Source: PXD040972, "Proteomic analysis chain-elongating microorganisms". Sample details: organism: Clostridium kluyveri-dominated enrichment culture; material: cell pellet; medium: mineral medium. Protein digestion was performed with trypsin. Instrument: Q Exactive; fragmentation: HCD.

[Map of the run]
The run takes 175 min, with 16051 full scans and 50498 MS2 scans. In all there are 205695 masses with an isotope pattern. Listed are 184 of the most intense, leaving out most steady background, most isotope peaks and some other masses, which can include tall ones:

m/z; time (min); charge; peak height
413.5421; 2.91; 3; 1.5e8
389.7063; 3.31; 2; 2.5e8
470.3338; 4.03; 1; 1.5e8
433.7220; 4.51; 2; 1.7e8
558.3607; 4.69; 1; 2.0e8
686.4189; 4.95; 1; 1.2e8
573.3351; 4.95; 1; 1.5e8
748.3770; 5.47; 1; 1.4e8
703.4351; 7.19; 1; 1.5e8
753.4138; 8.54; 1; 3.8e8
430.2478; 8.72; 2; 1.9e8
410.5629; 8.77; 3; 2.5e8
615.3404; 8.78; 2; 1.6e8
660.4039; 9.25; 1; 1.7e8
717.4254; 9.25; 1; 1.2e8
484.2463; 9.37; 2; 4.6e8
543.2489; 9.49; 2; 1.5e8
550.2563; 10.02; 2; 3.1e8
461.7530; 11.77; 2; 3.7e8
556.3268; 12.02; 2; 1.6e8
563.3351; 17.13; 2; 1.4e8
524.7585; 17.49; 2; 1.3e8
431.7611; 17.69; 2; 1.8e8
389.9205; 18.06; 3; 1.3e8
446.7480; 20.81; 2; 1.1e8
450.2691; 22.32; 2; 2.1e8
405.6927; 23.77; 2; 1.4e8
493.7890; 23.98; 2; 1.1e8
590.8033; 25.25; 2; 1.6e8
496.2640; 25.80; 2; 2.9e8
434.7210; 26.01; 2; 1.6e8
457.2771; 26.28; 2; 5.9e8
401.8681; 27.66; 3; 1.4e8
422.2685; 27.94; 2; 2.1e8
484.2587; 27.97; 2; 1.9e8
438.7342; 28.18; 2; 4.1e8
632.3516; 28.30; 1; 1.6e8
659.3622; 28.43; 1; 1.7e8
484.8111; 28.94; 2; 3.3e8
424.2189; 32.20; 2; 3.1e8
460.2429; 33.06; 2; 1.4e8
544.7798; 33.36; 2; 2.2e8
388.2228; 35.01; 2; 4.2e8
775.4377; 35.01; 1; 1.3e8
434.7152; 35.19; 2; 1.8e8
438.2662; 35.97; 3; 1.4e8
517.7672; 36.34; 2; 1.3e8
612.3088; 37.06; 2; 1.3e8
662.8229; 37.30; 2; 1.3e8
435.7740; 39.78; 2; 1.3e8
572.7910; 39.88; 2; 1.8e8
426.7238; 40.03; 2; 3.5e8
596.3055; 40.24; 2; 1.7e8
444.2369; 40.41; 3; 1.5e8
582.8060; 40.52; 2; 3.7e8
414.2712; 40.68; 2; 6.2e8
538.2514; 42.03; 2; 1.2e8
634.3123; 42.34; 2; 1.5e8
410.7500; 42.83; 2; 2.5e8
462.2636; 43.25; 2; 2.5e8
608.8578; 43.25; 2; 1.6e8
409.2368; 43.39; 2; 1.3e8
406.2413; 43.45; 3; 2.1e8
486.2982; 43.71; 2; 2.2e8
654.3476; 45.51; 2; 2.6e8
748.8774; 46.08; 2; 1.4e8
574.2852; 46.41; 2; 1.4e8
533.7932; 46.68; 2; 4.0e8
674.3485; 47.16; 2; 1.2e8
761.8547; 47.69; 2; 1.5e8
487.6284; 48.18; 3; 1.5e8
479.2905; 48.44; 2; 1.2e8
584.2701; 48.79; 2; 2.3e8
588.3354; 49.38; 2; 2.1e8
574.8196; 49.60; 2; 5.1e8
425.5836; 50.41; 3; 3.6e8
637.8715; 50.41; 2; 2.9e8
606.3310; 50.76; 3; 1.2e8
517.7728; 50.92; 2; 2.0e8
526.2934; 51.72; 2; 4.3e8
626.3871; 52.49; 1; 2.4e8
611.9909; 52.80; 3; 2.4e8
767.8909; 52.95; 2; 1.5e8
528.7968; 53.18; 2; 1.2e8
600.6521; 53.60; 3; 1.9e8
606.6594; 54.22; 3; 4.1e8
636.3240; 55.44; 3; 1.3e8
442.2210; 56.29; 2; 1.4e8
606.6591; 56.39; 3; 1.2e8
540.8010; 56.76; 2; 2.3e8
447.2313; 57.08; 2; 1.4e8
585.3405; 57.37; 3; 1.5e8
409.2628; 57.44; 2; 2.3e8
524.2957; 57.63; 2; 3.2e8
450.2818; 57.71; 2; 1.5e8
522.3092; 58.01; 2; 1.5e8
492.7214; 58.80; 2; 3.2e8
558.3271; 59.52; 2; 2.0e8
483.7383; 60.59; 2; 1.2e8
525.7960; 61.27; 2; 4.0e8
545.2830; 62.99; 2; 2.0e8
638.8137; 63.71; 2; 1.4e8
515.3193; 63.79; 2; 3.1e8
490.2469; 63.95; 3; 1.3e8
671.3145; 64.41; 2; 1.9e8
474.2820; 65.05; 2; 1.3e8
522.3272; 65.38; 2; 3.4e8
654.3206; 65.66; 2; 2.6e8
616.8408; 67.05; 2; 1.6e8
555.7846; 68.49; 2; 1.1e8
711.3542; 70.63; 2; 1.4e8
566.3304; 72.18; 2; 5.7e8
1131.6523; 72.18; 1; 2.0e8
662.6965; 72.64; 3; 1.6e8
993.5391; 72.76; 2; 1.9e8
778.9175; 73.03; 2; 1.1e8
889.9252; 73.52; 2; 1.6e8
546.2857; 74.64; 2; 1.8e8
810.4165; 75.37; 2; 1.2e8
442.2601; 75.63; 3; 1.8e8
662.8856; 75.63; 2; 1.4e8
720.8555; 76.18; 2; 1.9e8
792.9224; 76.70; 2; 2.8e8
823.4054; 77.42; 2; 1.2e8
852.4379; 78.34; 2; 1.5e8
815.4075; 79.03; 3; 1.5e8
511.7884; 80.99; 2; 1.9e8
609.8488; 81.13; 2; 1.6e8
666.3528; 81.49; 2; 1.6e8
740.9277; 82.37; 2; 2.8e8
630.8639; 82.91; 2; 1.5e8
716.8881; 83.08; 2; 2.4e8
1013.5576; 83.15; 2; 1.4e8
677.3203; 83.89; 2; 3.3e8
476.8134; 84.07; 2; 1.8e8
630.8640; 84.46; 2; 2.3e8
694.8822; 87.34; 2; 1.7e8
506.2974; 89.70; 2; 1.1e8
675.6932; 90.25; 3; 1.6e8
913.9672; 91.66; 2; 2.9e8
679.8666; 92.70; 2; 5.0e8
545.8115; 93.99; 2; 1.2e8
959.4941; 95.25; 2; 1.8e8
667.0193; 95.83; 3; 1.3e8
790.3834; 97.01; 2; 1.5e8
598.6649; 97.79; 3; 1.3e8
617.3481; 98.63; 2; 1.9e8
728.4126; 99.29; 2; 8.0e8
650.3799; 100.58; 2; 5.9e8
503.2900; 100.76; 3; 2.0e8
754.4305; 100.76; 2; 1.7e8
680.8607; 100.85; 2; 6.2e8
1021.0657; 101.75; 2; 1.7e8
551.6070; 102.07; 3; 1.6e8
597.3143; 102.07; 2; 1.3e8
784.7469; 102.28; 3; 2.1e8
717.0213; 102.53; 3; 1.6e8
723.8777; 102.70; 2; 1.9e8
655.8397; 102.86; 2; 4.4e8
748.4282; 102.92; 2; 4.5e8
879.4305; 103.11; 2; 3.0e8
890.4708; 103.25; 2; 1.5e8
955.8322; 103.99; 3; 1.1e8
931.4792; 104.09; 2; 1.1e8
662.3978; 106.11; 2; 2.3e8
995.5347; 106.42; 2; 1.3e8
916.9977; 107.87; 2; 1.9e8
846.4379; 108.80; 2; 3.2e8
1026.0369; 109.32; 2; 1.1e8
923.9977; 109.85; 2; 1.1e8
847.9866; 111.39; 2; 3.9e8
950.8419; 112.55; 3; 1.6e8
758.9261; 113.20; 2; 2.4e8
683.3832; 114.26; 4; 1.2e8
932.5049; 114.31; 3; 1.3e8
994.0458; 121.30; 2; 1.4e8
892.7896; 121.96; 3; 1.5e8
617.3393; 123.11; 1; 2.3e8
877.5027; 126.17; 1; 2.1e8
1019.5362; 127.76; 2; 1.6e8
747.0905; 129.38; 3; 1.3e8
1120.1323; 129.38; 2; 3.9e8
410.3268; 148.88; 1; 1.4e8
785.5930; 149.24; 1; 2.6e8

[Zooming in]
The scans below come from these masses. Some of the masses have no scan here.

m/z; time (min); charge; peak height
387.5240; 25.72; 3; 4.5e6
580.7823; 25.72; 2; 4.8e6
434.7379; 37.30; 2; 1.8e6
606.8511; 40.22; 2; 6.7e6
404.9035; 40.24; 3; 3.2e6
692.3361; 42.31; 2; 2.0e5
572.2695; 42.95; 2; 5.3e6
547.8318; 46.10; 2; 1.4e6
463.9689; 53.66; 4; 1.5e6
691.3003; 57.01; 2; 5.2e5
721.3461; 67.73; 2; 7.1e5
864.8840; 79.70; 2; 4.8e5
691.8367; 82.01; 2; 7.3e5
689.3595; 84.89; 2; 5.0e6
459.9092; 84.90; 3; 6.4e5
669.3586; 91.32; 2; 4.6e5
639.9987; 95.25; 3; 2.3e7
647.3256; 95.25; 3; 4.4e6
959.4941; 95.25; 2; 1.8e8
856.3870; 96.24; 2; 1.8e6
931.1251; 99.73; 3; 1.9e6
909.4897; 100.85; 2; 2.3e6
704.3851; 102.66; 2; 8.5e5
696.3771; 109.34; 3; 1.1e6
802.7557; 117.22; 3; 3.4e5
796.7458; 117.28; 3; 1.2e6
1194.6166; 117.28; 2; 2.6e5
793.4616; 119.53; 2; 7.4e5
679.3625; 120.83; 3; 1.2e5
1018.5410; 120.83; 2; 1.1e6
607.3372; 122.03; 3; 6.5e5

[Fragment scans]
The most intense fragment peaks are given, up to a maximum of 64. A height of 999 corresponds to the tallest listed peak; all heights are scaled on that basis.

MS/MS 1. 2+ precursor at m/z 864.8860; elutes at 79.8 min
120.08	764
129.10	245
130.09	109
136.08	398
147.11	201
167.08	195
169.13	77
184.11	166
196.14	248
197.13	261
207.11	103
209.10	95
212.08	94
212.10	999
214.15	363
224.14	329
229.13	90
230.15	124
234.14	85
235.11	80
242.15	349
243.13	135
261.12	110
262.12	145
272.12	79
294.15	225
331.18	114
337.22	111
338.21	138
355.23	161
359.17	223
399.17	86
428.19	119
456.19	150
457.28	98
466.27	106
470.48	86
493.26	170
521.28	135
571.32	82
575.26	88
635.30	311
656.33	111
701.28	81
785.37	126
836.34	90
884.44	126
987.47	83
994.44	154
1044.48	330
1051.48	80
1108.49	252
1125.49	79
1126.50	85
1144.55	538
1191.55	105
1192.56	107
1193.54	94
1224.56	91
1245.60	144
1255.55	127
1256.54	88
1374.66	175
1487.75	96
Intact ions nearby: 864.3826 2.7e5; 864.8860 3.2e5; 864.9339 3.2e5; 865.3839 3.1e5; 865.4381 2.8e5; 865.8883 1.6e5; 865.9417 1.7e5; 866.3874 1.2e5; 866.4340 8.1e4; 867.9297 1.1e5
Sequences that fit:
* GGFPNFGGGGNMNNLM[+15.9949]K with an M+1 precursor | very strong, 98%
Assigned peaks:
120.08	imm F
129.10	y1-H2O
130.09	y1-NH3
147.11	y1
230.15	y2-CH4SO
262.12	b3
294.15	y2
331.18	a4
359.17	b4
456.19	b5-NH3
457.28	y4-CH4SO
521.28	y4
571.32	y5-CH4SO
987.47	y10-CH4SO
994.44	y9
1044.48	y11-CH4SO
1051.48	y10
1108.49	y11
1191.55	y12-CH4SO
1192.56	y12-CH4SO isotope
1255.55	y12

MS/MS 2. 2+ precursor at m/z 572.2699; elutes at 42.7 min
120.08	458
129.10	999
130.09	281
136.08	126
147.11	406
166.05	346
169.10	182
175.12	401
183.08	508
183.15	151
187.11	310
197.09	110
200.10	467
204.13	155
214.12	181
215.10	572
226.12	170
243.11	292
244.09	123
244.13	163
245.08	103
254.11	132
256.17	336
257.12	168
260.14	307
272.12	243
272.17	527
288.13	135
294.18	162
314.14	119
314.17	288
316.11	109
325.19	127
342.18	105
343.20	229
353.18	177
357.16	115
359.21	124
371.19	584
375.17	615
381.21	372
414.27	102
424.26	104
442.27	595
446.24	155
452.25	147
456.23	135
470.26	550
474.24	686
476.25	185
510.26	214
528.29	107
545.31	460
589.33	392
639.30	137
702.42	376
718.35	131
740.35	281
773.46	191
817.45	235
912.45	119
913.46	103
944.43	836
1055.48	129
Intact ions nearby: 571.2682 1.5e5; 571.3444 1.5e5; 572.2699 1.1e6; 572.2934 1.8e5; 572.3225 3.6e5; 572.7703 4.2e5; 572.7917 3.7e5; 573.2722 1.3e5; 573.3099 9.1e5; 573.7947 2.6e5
Sequences that fit:
* AQGFTEESFK | very strong, 99%
Assigned peaks:
120.08	imm F
129.10	y1-H2O
130.09	y1-NH3
147.11	y1
183.08	b2-NH3
200.10	b2
257.12	b3
294.18	y2
381.21	y3
510.26	y4
639.30	y5
740.35	y6
944.43	y8
1055.48	y9-NH3

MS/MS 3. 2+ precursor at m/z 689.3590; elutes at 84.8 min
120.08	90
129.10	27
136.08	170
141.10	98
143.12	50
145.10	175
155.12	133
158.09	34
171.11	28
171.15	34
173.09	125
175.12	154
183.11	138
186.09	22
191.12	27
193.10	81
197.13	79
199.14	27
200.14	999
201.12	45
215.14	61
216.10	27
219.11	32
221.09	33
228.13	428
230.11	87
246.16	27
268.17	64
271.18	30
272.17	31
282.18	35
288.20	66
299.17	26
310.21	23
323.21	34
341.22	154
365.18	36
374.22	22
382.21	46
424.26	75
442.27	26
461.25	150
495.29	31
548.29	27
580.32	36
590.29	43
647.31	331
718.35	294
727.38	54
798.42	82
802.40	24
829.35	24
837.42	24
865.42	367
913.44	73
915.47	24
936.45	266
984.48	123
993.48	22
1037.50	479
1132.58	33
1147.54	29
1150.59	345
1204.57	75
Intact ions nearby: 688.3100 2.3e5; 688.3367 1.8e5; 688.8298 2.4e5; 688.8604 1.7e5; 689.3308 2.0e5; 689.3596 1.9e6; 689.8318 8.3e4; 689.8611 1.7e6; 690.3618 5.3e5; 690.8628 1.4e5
Sequences that fit:
* NILTAFAGESQAR | very strong, 99%
Assigned peaks:
120.08	imm F
145.10	int(TA-CO)
158.09	y1-NH3
173.09	int(TA)
175.12	y1
191.12	int(AF-CO)
197.13	int(LT-H2O)
200.14	a2
215.14	int(LT)
216.10	int(SQ)
219.11	int(AF)
228.13	b2
246.16	y2
323.21	b3-H2O
341.22	b3
374.22	y3
424.26	b4-H2O
442.27	b4
461.25	y4
495.29	b5-H2O
590.29	y5
647.31	y6
718.35	y7
865.42	y8
936.45	y9
1037.50	y10
1150.59	y11

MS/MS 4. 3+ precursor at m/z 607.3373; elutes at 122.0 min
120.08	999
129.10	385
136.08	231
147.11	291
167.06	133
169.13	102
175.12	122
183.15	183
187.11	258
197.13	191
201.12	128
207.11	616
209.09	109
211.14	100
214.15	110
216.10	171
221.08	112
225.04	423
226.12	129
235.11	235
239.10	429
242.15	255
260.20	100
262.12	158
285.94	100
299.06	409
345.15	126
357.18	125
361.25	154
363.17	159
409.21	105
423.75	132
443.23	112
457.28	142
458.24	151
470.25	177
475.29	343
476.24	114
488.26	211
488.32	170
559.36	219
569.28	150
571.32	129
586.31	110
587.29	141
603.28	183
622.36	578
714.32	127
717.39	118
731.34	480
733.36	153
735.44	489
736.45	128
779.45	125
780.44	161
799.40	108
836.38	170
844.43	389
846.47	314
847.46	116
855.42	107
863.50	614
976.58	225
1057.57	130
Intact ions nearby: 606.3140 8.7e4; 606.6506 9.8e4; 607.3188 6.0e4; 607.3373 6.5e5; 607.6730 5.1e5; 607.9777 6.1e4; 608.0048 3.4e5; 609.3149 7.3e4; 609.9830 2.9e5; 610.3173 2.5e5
Sequences that fit:
* MDKLDQILQIFNTIK | very strong, 99%
Assigned peaks:
120.08	imm F
129.10	y1-H2O
147.11	y1
214.15	int(QI-CO)
216.10	int(NT)
242.15	int(QI)
260.20	y2
262.12	int(FN)
357.18	int(LDQ)
361.25	y3
363.17	int(FNT)
457.28	y4-H2O
475.29	y4
488.26	b4
603.28	b5
622.36	y5
714.32	b6-NH3
731.34	b6
735.44	y6
844.43	b7
846.47	y7-NH3
863.50	y7
976.58	y8

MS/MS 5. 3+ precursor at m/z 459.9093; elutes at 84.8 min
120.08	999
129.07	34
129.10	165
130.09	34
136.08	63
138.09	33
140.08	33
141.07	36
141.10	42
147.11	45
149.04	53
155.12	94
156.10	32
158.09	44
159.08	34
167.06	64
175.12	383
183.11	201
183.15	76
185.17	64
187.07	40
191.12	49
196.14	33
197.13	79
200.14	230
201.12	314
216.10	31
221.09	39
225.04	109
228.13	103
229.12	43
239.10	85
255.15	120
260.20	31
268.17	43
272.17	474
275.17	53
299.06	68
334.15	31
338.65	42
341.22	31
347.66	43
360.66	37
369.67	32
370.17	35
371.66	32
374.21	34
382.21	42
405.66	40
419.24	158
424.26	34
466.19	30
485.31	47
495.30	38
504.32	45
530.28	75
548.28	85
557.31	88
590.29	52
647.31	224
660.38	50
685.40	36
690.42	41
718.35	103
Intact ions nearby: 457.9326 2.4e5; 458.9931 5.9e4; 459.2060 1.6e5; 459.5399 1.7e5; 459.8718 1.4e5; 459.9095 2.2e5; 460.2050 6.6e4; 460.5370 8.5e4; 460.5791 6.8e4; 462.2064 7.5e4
Same neutral mass as scan 3, at another charge and at about the same time. The peaks in common include scan 3's b2, b3, y1, y3, y5, y6 and y7.
Sequences that fit:
* NILTAFAGESQAR | very strong, 99%
Assigned peaks:
120.08	imm F
158.09	y1-NH3
175.12	y1
200.14	a2
228.13	b2
341.22	b3
374.21	y3
424.26	b4-H2O
495.30	b5-H2O
590.29	y5
647.31	y6
718.35	y7

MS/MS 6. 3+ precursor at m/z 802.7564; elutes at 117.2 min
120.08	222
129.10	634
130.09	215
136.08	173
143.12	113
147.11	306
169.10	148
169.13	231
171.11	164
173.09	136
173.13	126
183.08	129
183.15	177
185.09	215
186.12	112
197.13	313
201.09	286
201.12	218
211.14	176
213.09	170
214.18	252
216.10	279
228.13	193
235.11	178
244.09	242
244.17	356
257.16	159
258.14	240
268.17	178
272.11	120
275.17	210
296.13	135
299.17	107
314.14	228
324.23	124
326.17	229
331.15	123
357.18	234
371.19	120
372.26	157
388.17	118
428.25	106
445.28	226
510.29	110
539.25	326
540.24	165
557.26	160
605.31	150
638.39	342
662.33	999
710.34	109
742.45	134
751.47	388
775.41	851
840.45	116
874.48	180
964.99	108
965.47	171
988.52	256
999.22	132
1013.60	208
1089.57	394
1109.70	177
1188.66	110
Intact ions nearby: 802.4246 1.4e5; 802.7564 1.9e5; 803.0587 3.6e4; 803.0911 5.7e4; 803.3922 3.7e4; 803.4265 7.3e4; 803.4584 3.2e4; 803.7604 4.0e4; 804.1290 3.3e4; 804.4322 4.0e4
Sequences that fit:
* EALNEIGIAGM[+15.9949]TVTNVLGC[+57.0215]GIQK with an M+2 precursor | strong, 90%
Assigned peaks:
129.10	y1-H2O
130.09	y1-NH3
143.12	int(IG-CO)
147.11	y1
171.11	int(IG)
173.09	a2
173.13	int(TV-CO)
183.08	b2-H2O
201.09	b2
201.12	int(TV)
216.10	int(TN)
228.13	int(LN)
244.09	int(NE)
257.16	y2-H2O
258.14	y2-NH3
275.17	y2
299.17	int(ALN)
331.15	int(LGC[+57.0215])
357.18	int(LNE)
388.17	int(LGC[+57.0215]G)
428.25	y4-NH3
445.28	y4
539.25	b5-H2O
557.26	b5
605.31	y5
662.33	y6
710.34	b7-NH3
775.41	y7
840.45	b8
874.48	y8
988.52	y9
1089.57	y10

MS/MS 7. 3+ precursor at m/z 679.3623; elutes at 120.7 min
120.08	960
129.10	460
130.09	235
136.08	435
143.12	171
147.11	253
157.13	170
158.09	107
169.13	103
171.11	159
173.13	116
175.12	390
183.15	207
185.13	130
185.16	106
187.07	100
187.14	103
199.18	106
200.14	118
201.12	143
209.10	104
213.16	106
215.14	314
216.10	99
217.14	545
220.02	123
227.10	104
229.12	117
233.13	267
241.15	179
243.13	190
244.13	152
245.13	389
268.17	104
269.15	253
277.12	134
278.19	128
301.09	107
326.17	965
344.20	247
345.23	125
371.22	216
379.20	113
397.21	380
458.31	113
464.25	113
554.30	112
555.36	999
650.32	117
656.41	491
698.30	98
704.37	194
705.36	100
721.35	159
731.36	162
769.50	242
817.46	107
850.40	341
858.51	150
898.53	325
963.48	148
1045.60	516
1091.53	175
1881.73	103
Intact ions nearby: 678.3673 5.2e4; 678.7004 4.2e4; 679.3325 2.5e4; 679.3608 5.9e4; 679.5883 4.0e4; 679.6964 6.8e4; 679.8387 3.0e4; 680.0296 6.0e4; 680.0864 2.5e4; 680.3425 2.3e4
Sequences that fit:
* MLVLC[+57.0215]NPYFEITPIGIR | very strong, 99%
Assigned peaks:
120.08	imm F
136.08	imm Y
143.12	int(IG-CO)
158.09	y1-NH3
171.11	int(IG)
175.12	y1
185.16	int(LV-CO)
187.14	int(IT-CO)
213.16	int(LV)
215.14	int(IT)
217.14	a2
243.13	int(EI)
245.13	b2
268.17	int(PIG)
277.12	int(FE)
278.19	y5(2+)
344.20	b3
345.23	y3
458.31	y4
555.36	y5
650.32	int(PYFEI)
656.41	y6
731.36	b6
769.50	y7
898.53	y8
1045.60	y9

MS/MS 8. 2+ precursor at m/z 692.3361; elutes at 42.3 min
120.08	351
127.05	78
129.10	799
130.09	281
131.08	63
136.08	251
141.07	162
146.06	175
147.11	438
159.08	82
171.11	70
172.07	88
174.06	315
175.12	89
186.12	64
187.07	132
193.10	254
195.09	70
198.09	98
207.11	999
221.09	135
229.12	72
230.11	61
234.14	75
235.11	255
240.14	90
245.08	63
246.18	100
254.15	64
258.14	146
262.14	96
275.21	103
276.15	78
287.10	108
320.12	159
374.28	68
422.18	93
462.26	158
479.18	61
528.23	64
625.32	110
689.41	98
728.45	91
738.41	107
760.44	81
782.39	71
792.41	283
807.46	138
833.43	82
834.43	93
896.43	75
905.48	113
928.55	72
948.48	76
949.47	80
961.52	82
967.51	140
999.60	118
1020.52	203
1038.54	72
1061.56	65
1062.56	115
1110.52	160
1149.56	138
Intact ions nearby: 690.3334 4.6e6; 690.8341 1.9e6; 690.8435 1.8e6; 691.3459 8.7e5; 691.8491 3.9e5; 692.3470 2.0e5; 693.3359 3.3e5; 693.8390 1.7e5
Sequences that fit:
* SFEDLTSDDVKK | very strong, 99%
Assigned peaks:
120.08	imm F
129.10	y1-H2O
130.09	y1-NH3
147.11	y1
207.11	a2
235.11	b2
275.21	y2
374.28	y3
479.18	b4
792.41	y7
1020.52	y9
1149.56	y10

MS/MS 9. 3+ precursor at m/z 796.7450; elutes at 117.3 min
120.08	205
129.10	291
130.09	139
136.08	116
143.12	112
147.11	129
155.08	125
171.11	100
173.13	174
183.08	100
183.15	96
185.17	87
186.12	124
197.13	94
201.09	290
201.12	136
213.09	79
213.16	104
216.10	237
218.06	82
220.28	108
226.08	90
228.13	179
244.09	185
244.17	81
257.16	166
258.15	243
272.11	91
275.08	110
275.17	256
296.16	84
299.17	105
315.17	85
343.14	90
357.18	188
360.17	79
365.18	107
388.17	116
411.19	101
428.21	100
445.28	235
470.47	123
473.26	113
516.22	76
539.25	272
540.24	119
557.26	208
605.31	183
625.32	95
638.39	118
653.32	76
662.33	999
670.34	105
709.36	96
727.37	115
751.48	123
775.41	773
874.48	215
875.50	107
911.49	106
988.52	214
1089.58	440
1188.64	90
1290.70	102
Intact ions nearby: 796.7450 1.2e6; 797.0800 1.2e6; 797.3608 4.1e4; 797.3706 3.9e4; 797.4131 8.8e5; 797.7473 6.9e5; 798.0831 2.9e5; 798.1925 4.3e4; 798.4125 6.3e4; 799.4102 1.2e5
Sequences that fit:
* EALNEIGIAGMTVTNVLGC[+57.0215]GIQK | very strong, 99%
Assigned peaks:
129.10	y1-H2O
130.09	y1-NH3
143.12	int(IG-CO)
147.11	y1
171.11	int(IG)
173.13	int(TV-CO)
183.08	b2-H2O
185.17	int(VL-CO)
201.09	b2
201.12	int(TV)
213.16	int(VL)
216.10	int(TN)
218.06	int(GC[+57.0215])
226.08	int(NE-H2O)
228.13	int(LN)
244.09	int(NE)
257.16	y2-H2O
258.15	y2-NH3
275.08	int(GC[+57.0215]G)
275.17	y2
296.16	b3-H2O
299.17	int(ALN)
315.17	int(VTN)
357.18	int(LNE)
388.17	int(LGC[+57.0215]G)
411.19	b4-NH3
428.21	b4
445.28	y4
539.25	b5-H2O
557.26	b5
605.31	y5
662.33	y6
670.34	b6
727.37	b7
775.41	y7
874.48	y8
911.49	b9
988.52	y9
1089.58	y10
1188.64	y11

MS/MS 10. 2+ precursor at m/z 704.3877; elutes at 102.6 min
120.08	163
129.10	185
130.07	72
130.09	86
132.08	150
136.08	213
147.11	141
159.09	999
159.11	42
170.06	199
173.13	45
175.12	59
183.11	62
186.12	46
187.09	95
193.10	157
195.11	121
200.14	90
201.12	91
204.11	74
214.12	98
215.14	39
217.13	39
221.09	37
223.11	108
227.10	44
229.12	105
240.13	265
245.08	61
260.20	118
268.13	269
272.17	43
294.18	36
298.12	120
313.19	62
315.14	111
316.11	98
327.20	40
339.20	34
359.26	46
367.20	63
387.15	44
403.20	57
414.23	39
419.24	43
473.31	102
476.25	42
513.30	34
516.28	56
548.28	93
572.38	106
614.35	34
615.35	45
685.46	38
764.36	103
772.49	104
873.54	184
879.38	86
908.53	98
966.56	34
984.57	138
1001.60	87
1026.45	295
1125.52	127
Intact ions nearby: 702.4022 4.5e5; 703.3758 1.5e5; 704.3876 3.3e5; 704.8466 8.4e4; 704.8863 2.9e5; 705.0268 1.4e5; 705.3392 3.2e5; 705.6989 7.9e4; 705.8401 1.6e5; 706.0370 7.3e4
Sequences that fit:
* GYWQTSIVNVLK | very strong, 99%
Assigned peaks:
129.10	y1-H2O
130.09	y1-NH3
136.08	imm Y
147.11	y1
159.09	imm W
193.10	a2
221.09	b2
260.20	y2
313.19	int(VNV)
327.20	int(IVN)
359.26	y3
414.23	int(SIVN)
473.31	y4
572.38	y5
685.46	y6
772.49	y7
873.54	y8
984.57	y9-NH3
1001.60	y9

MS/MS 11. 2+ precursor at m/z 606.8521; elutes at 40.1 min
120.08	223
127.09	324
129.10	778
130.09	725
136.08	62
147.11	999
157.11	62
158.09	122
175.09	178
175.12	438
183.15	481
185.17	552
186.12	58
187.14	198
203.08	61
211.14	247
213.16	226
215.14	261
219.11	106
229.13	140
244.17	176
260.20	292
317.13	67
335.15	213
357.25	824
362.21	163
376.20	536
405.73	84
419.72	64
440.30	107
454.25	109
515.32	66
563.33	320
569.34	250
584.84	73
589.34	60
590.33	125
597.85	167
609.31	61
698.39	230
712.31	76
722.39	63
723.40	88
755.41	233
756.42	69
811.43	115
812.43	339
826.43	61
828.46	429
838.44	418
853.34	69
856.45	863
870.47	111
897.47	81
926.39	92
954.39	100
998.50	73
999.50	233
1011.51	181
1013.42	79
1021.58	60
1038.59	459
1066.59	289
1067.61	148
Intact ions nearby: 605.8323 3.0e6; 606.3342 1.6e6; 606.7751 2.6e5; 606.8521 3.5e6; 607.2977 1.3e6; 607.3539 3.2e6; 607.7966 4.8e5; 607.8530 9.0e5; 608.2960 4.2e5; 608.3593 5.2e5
Sequences that fit:
* RLGLEEGTPLK | very strong, 99%
Assigned peaks:
129.10	y1-H2O
130.09	y1-NH3
147.11	y1
183.15	int(PL-CO)
211.14	int(PL)
260.20	y2
357.25	y3
419.72	b8-H2O(2+)
440.30	b4
515.32	y5
569.34	b5
597.85	precursor-H2O(2+)
698.39	b6
755.41	b7
828.46	a8
838.44	b8-H2O
856.45	b8
1038.59	a10
1066.59	b10

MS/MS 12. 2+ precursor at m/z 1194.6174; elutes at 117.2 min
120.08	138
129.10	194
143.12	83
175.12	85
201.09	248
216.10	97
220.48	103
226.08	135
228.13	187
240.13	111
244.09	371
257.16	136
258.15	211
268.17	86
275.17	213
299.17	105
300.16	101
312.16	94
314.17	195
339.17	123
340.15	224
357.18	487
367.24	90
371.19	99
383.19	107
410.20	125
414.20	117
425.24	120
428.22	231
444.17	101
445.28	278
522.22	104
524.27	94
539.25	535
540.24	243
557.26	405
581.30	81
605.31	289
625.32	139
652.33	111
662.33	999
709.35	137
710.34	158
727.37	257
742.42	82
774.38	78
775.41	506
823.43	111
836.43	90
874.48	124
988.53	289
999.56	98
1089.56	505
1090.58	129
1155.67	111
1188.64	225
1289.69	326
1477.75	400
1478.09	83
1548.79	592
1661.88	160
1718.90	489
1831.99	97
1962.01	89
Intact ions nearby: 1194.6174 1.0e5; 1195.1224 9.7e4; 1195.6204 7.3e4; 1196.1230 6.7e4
The same neutral mass as scan 9, at another charge and at about the same time. The peaks in common include that scan's y4, y5, y6, y7, y8, y9, y10 and y11.
Sequences that fit:
* EALNEIGIAGMTVTNVLGC[+57.0215]GIQK | very strong, 99%
Assigned peaks:
129.10	y1-H2O
201.09	b2
216.10	int(TN)
226.08	int(NE-H2O)
228.13	int(LN)
244.09	int(NE)
257.16	y2-H2O
258.15	y2-NH3
275.17	y2
299.17	int(ALN)
300.16	int(EIG)
314.17	b3
339.17	int(LNE-H2O)
357.18	int(LNE)
410.20	b4-H2O
414.20	int(NEIG)
428.22	b4
445.28	y4
539.25	b5-H2O
540.24	b5-NH3
557.26	b5
605.31	y5
652.33	b6-H2O
662.33	y6
709.35	b7-H2O
710.34	b7-NH3
727.37	b7
775.41	y7
823.43	b8-NH3
874.48	y8
988.53	y9
1089.56	y10
1188.64	y11
1289.69	y12
1477.75	y14
1548.79	y15
1661.88	y16
1718.90	y17
1831.99	y18

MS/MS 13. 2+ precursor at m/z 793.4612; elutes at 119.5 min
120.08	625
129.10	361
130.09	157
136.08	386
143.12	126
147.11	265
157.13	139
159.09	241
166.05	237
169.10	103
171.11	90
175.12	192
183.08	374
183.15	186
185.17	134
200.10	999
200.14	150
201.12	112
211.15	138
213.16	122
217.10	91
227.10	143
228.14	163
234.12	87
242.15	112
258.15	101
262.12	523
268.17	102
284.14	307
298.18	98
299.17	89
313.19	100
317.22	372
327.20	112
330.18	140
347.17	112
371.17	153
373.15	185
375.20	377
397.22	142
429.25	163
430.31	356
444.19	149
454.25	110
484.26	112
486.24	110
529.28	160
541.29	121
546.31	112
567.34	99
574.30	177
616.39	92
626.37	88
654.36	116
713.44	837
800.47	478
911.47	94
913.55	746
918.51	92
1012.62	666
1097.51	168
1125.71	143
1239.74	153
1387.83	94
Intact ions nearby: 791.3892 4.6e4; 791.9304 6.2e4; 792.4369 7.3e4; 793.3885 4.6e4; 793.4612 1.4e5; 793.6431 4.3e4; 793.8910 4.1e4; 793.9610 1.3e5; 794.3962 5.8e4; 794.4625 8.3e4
Sequences that fit:
* AQFNLVLSPWLGLK | very strong, 99%
Assigned peaks:
120.08	imm F
129.10	y1-H2O
130.09	y1-NH3
143.12	int(LG-CO)
147.11	y1
159.09	imm W
171.11	int(LG)
183.08	b2-NH3
185.17	int(LV-CO)
200.10	b2
200.14	int(NL-CO)
201.12	int(LS)
213.16	int(LV)
228.14	int(NL)
234.12	int(FN-CO)
262.12	int(FN)
284.14	int(PW)
298.18	int(LSP)
317.22	y3
327.20	int(NLV)
347.17	b3
371.17	int(SPW)
375.20	int(FNL)
397.22	int(PWL)
430.31	y4
444.19	b4-NH3
454.25	int(PWLG)
484.26	int(LSPW)
574.30	b5
616.39	y5
713.44	y6
800.47	y7
913.55	y8
1012.62	y9
1125.71	y10
1239.74	y11

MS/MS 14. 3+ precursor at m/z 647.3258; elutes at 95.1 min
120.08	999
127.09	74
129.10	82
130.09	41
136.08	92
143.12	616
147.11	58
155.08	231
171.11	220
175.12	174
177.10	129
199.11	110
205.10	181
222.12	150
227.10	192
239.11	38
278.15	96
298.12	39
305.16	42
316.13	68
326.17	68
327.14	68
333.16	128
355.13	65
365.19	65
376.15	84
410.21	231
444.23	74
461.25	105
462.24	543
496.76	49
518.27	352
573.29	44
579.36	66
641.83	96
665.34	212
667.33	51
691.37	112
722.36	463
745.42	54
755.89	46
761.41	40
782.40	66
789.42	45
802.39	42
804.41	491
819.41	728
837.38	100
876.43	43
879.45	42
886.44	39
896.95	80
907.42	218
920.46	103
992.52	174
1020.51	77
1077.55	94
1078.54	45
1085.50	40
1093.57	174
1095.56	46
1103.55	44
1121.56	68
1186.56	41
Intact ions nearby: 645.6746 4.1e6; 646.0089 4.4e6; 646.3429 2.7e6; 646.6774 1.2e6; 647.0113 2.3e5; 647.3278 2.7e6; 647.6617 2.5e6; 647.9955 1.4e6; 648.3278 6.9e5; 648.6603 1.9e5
Sequences that fit: no reliable match

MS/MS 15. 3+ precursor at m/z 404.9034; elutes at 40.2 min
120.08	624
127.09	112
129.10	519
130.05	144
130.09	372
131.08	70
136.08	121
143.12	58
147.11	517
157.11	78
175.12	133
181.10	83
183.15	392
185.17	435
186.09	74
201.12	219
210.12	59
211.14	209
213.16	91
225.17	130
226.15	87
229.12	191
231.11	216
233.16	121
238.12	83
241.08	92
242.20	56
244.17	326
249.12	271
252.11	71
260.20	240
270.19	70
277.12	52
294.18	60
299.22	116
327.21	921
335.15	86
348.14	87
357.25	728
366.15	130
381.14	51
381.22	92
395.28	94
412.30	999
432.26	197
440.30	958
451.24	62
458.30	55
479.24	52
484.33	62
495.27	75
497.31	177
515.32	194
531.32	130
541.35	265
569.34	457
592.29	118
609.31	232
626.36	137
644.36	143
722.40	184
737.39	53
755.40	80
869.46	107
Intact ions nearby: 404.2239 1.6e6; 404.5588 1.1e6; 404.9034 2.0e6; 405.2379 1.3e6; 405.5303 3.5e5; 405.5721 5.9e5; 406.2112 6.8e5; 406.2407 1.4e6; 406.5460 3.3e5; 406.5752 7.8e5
The same neutral mass as scan 11, in a different charge state and at about the same time. Shared peaks include that scan's b4, b5, b7, y1, y2, y3 and y5.
Sequences that fit:
* RLGLEEGTPLK | very strong, 99%
Assigned peaks:
127.09	b2-NH3(2+)
129.10	y1-H2O
130.09	y1-NH3
147.11	y1
183.15	int(PL-CO)
211.14	int(PL)
242.20	a2
260.20	y2
270.19	b2
299.22	a3
327.21	b3
357.25	y3
412.30	a4
440.30	b4
458.30	y4
497.31	y5-H2O
515.32	y5
541.35	a5
569.34	b5
644.36	y6
755.40	b7
869.46	y8-NH3

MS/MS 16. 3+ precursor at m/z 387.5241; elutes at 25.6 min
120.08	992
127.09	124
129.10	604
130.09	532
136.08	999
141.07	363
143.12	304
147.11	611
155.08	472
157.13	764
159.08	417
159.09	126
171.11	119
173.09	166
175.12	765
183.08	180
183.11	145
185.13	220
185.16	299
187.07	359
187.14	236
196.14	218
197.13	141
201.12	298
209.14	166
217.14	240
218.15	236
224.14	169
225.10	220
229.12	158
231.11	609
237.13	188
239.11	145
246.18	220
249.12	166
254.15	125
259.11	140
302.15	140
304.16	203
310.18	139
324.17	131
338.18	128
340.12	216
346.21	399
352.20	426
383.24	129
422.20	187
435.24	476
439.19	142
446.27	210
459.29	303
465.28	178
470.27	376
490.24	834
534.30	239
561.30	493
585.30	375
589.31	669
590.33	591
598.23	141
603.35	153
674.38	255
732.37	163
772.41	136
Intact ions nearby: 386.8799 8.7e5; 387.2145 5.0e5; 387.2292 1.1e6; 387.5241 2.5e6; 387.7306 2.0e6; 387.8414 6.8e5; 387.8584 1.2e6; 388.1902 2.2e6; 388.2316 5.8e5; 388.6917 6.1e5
Sequences that fit:
* EAVEFDSHVK | very strong, 99%
Assigned peaks:
120.08	imm F
129.10	y1-H2O
130.09	y1-NH3
147.11	y1
173.09	a2
183.08	b2-H2O
246.18	y2
383.24	y3
422.20	y7-H2O(2+)
470.27	y4
585.30	y5
732.37	y6

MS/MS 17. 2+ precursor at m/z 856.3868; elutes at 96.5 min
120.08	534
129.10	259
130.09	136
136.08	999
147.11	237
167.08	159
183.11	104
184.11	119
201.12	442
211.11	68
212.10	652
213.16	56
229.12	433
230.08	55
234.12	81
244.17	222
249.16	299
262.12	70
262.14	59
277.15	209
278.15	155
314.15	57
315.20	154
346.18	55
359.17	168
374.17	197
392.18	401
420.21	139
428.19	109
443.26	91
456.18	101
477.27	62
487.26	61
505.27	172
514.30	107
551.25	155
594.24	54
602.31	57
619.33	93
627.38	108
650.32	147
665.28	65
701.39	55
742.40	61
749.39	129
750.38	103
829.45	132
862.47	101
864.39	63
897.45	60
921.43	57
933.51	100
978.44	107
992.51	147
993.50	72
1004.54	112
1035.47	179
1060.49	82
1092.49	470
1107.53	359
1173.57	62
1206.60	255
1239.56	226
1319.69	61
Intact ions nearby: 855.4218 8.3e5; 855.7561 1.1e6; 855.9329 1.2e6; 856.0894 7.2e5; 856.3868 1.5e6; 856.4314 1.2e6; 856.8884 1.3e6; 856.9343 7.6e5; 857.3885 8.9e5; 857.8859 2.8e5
Sequences that fit:
* GGFPNFGGGGNMNNLMK | very strong, 99%
Assigned peaks:
120.08	imm F
129.10	y1-H2O
130.09	y1-NH3
147.11	y1
234.12	a3
262.12	b3
278.15	y2
359.17	b4
456.18	b5-NH3
505.27	y4
602.31	y5-NH3
619.33	y5
750.38	y6
921.43	y8
978.44	y9
1035.47	y10
1092.49	y11
1239.56	y12

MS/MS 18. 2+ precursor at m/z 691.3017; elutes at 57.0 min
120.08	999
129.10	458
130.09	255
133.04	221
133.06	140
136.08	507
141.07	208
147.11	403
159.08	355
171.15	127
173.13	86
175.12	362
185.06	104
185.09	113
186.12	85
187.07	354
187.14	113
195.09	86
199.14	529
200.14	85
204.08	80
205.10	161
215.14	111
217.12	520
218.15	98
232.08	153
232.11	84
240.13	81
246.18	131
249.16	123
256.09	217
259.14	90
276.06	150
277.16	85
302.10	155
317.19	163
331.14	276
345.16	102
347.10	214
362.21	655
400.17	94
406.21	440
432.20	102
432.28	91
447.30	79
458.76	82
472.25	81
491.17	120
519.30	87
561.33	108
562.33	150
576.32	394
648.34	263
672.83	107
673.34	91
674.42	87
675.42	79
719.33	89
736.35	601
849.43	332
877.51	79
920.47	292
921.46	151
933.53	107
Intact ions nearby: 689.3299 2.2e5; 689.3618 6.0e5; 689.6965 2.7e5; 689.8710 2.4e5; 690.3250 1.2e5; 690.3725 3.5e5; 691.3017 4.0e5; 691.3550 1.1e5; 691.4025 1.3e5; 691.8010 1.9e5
Sequences that fit:
* GEDC[+57.0215]ALC[+57.0215]GLC[+57.0215]VK | very strong, 99%
Assigned peaks:
129.10	y1-H2O
130.09	y1-NH3
133.04	imm C(cam)
147.11	y1
159.08	a2
187.07	b2
246.18	y2
302.10	b3
331.14	int(LC[+57.0215]G)
345.16	int(C[+57.0215]AL)
347.10	int(DC[+57.0215]A)
406.21	y3
491.17	int(C[+57.0215]GLC[+57.0215])
519.30	y4
576.32	y5
719.33	y6-NH3
736.35	y6
849.43	y7
920.47	y8

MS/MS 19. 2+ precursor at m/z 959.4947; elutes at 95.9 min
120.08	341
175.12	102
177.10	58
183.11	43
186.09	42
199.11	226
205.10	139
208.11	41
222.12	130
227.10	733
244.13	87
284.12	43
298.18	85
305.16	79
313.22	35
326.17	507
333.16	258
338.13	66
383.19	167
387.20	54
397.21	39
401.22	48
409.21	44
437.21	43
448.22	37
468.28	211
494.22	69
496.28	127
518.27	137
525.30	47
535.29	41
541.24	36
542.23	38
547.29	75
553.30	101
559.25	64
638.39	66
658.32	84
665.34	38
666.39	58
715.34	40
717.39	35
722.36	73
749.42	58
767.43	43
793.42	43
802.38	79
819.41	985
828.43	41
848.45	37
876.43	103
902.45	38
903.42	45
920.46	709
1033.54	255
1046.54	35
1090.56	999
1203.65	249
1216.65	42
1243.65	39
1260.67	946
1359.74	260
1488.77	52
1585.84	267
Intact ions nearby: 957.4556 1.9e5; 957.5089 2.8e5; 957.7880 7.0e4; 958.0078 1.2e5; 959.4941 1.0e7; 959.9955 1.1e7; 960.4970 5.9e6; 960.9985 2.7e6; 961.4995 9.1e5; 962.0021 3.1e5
Sequences that fit:
* FGQPEVGLGITPGFGGTQR | very strong, 99%
Assigned peaks:
120.08	imm F
175.12	y1
177.10	a2
186.09	int(GQ)
199.11	int(TP)
205.10	b2
227.10	int(PE)
305.16	a3
326.17	int(PEV)
333.16	b3
383.19	int(PEVG)
387.20	y3-NH3
496.28	int(PEVGL)
518.27	y5
541.24	b5-H2O
542.23	b5-NH3
553.30	int(PEVGLG)
559.25	b5
658.32	b6
665.34	y6
715.34	b7
722.36	y7
793.42	y16(2+)
802.38	y8-NH3
819.41	y8
828.43	b8
848.45	y17-H2O(2+)
902.45	y9-H2O
903.42	y9-NH3
920.46	y9
1033.54	y10
1090.56	y11
1203.65	y12
1243.65	y13-NH3
1260.67	y13
1359.74	y14
1488.77	y15
1585.84	y16

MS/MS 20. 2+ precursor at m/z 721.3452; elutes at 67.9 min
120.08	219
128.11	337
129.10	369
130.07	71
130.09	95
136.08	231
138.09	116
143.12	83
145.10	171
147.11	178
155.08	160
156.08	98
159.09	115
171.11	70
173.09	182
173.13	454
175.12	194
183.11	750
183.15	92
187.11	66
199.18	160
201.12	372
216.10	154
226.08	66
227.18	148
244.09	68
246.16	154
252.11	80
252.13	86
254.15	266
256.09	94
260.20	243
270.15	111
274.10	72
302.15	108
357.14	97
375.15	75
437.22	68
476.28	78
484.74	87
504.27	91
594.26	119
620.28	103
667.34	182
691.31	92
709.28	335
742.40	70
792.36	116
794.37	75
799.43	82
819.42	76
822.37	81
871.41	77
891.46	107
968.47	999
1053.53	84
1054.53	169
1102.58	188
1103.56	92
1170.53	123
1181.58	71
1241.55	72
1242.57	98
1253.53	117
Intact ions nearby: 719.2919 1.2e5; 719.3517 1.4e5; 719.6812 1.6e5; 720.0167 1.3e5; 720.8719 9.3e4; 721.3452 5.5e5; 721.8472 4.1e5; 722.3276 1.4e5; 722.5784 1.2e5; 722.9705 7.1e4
Sequences that fit:
* VTASDPGFYEDIK | very strong, 99%
Assigned peaks:
120.08	imm F
129.10	y1-H2O
130.09	y1-NH3
136.08	imm Y
145.10	int(TA-CO)
147.11	y1
155.08	int(PG)
173.09	int(TA)
173.13	a2
183.11	b2-H2O
201.12	b2
254.15	b3-H2O
256.09	int(ASD-H2O)
260.20	y2
274.10	int(ASD)
302.15	int(PGF)
357.14	int(SDPG)
375.15	int(TASD)
484.74	y8(2+)
504.27	y4
594.26	int(PGFYE)
667.34	y5
709.28	int(PGFYED)
968.47	y8
1170.53	y10

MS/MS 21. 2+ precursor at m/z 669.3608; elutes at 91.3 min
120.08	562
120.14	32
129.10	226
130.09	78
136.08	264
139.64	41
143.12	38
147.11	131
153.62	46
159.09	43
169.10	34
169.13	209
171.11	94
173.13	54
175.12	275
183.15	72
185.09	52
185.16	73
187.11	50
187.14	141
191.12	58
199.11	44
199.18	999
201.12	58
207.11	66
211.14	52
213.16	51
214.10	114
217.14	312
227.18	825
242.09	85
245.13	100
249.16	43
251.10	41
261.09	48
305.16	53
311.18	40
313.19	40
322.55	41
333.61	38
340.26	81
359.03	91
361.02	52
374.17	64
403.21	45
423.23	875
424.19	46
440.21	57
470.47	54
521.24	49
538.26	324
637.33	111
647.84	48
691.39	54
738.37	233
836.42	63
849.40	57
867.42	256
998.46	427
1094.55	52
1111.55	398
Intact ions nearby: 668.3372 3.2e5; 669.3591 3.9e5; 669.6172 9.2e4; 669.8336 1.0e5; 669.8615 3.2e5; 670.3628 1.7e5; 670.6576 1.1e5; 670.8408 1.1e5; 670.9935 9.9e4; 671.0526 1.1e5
Sequences that fit:
* LIIMETVN[+0.9840]TFR | very strong, 99%
Assigned peaks:
120.08	imm F
173.13	int(TV-CO)
175.12	y1
199.18	a2
201.12	int(TV)
217.14	int(IM-CO)
227.18	b2
245.13	int(IM)
261.09	int(ME)
340.26	b3
374.17	int(IME)
423.23	y3
521.24	y4-NH3
538.26	y4
637.33	y5
738.37	y6
867.42	y7
998.46	y8
1111.55	y9

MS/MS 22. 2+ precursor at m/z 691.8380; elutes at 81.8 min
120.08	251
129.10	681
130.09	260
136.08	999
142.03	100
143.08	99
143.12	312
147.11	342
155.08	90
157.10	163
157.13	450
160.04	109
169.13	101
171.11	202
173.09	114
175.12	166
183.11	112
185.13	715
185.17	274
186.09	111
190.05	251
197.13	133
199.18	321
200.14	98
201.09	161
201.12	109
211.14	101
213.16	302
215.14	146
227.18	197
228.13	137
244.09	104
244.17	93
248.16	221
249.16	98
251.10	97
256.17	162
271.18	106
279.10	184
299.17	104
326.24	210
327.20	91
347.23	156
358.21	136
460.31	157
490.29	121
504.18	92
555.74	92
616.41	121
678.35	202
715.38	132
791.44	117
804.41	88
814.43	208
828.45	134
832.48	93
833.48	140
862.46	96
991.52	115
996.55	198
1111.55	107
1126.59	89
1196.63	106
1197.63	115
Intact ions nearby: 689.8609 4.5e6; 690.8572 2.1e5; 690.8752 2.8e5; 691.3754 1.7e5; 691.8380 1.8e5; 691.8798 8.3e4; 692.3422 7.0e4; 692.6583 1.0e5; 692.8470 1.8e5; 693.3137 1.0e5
Sequences that fit:
* YDYLIEEVGGPK | moderate, 65%
Assigned peaks:
129.10	y1-H2O
130.09	y1-NH3
136.08	imm Y
147.11	y1
244.17	y2
251.10	a2
279.10	b2
358.21	y4
828.45	y8

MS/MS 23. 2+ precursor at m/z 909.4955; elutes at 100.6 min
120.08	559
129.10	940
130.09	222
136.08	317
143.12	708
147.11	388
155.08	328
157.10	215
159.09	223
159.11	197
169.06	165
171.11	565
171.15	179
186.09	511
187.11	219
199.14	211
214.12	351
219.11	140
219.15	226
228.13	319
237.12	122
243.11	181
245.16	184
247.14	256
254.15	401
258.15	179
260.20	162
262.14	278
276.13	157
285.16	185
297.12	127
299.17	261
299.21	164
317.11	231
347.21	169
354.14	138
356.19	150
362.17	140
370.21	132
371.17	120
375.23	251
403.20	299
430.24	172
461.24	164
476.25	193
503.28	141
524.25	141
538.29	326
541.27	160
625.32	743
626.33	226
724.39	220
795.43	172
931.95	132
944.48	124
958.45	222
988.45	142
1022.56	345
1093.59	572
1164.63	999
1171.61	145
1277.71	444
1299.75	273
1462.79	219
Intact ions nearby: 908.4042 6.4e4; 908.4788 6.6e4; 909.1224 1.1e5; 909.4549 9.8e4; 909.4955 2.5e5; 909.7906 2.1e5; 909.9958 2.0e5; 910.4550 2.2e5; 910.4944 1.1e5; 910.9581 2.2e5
Sequences that fit:
* AVGQGQIAALNAVSYLDK | very strong, 99%
Assigned peaks:
129.10	y1-H2O
130.09	y1-NH3
136.08	imm Y
143.12	a2
147.11	y1
157.10	int(VG)
159.11	int(VS-CO)
171.11	b2
186.09	int(GQ)
187.11	int(VS)
228.13	b3
243.11	int(GQG)
258.15	int(AVS)
262.14	y2
285.16	int(VGQ)
299.17	int(GQI)
356.19	b4
370.21	int(GQIA)
371.17	int(GQGQ)
375.23	y3
524.25	b6-NH3
538.29	y4
541.27	b6
625.32	y5
724.39	y6
795.43	y7
1022.56	y9
1093.59	y10
1164.63	y11
1277.71	y12
1462.79	y14

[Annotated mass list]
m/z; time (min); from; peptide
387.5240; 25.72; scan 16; EAVEFDSHVK
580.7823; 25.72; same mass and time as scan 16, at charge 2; EAVEFDSHVK
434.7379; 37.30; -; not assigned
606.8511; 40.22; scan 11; RLGLEEGTPLK
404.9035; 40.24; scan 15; RLGLEEGTPLK
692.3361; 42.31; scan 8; SFEDLTSDDVKK
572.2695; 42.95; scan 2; AQGFTEESFK
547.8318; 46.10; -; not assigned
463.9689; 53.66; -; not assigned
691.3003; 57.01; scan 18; GEDC[+57.0215]ALC[+57.0215]GLC[+57.0215]VK
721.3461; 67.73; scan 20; VTASDPGFYEDIK
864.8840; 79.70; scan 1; GGFPNFGGGGNMNNLM[+15.9949]K with an M+1 precursor
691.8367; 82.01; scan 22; YDYLIEEVGGPK (uncertain)
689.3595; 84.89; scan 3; NILTAFAGESQAR
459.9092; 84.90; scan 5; NILTAFAGESQAR
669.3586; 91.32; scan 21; LIIMETVN[+0.9840]TFR
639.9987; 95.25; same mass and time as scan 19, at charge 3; FGQPEVGLGITPGFGGTQR
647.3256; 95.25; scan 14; not assigned
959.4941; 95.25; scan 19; FGQPEVGLGITPGFGGTQR
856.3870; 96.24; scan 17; GGFPNFGGGGNMNNLMK
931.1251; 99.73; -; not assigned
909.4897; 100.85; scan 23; AVGQGQIAALNAVSYLDK
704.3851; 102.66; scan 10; GYWQTSIVNVLK
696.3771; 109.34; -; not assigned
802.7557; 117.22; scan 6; EALNEIGIAGM[+15.9949]TVTNVLGC[+57.0215]GIQK with an M+2 precursor
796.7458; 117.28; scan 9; EALNEIGIAGMTVTNVLGC[+57.0215]GIQK
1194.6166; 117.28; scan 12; EALNEIGIAGMTVTNVLGC[+57.0215]GIQK
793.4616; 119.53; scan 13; AQFNLVLSPWLGLK
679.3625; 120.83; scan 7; MLVLC[+57.0215]NPYFEITPIGIR
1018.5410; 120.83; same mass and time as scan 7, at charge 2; MLVLC[+57.0215]NPYFEITPIGIR
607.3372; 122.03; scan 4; MDKLDQILQIFNTIK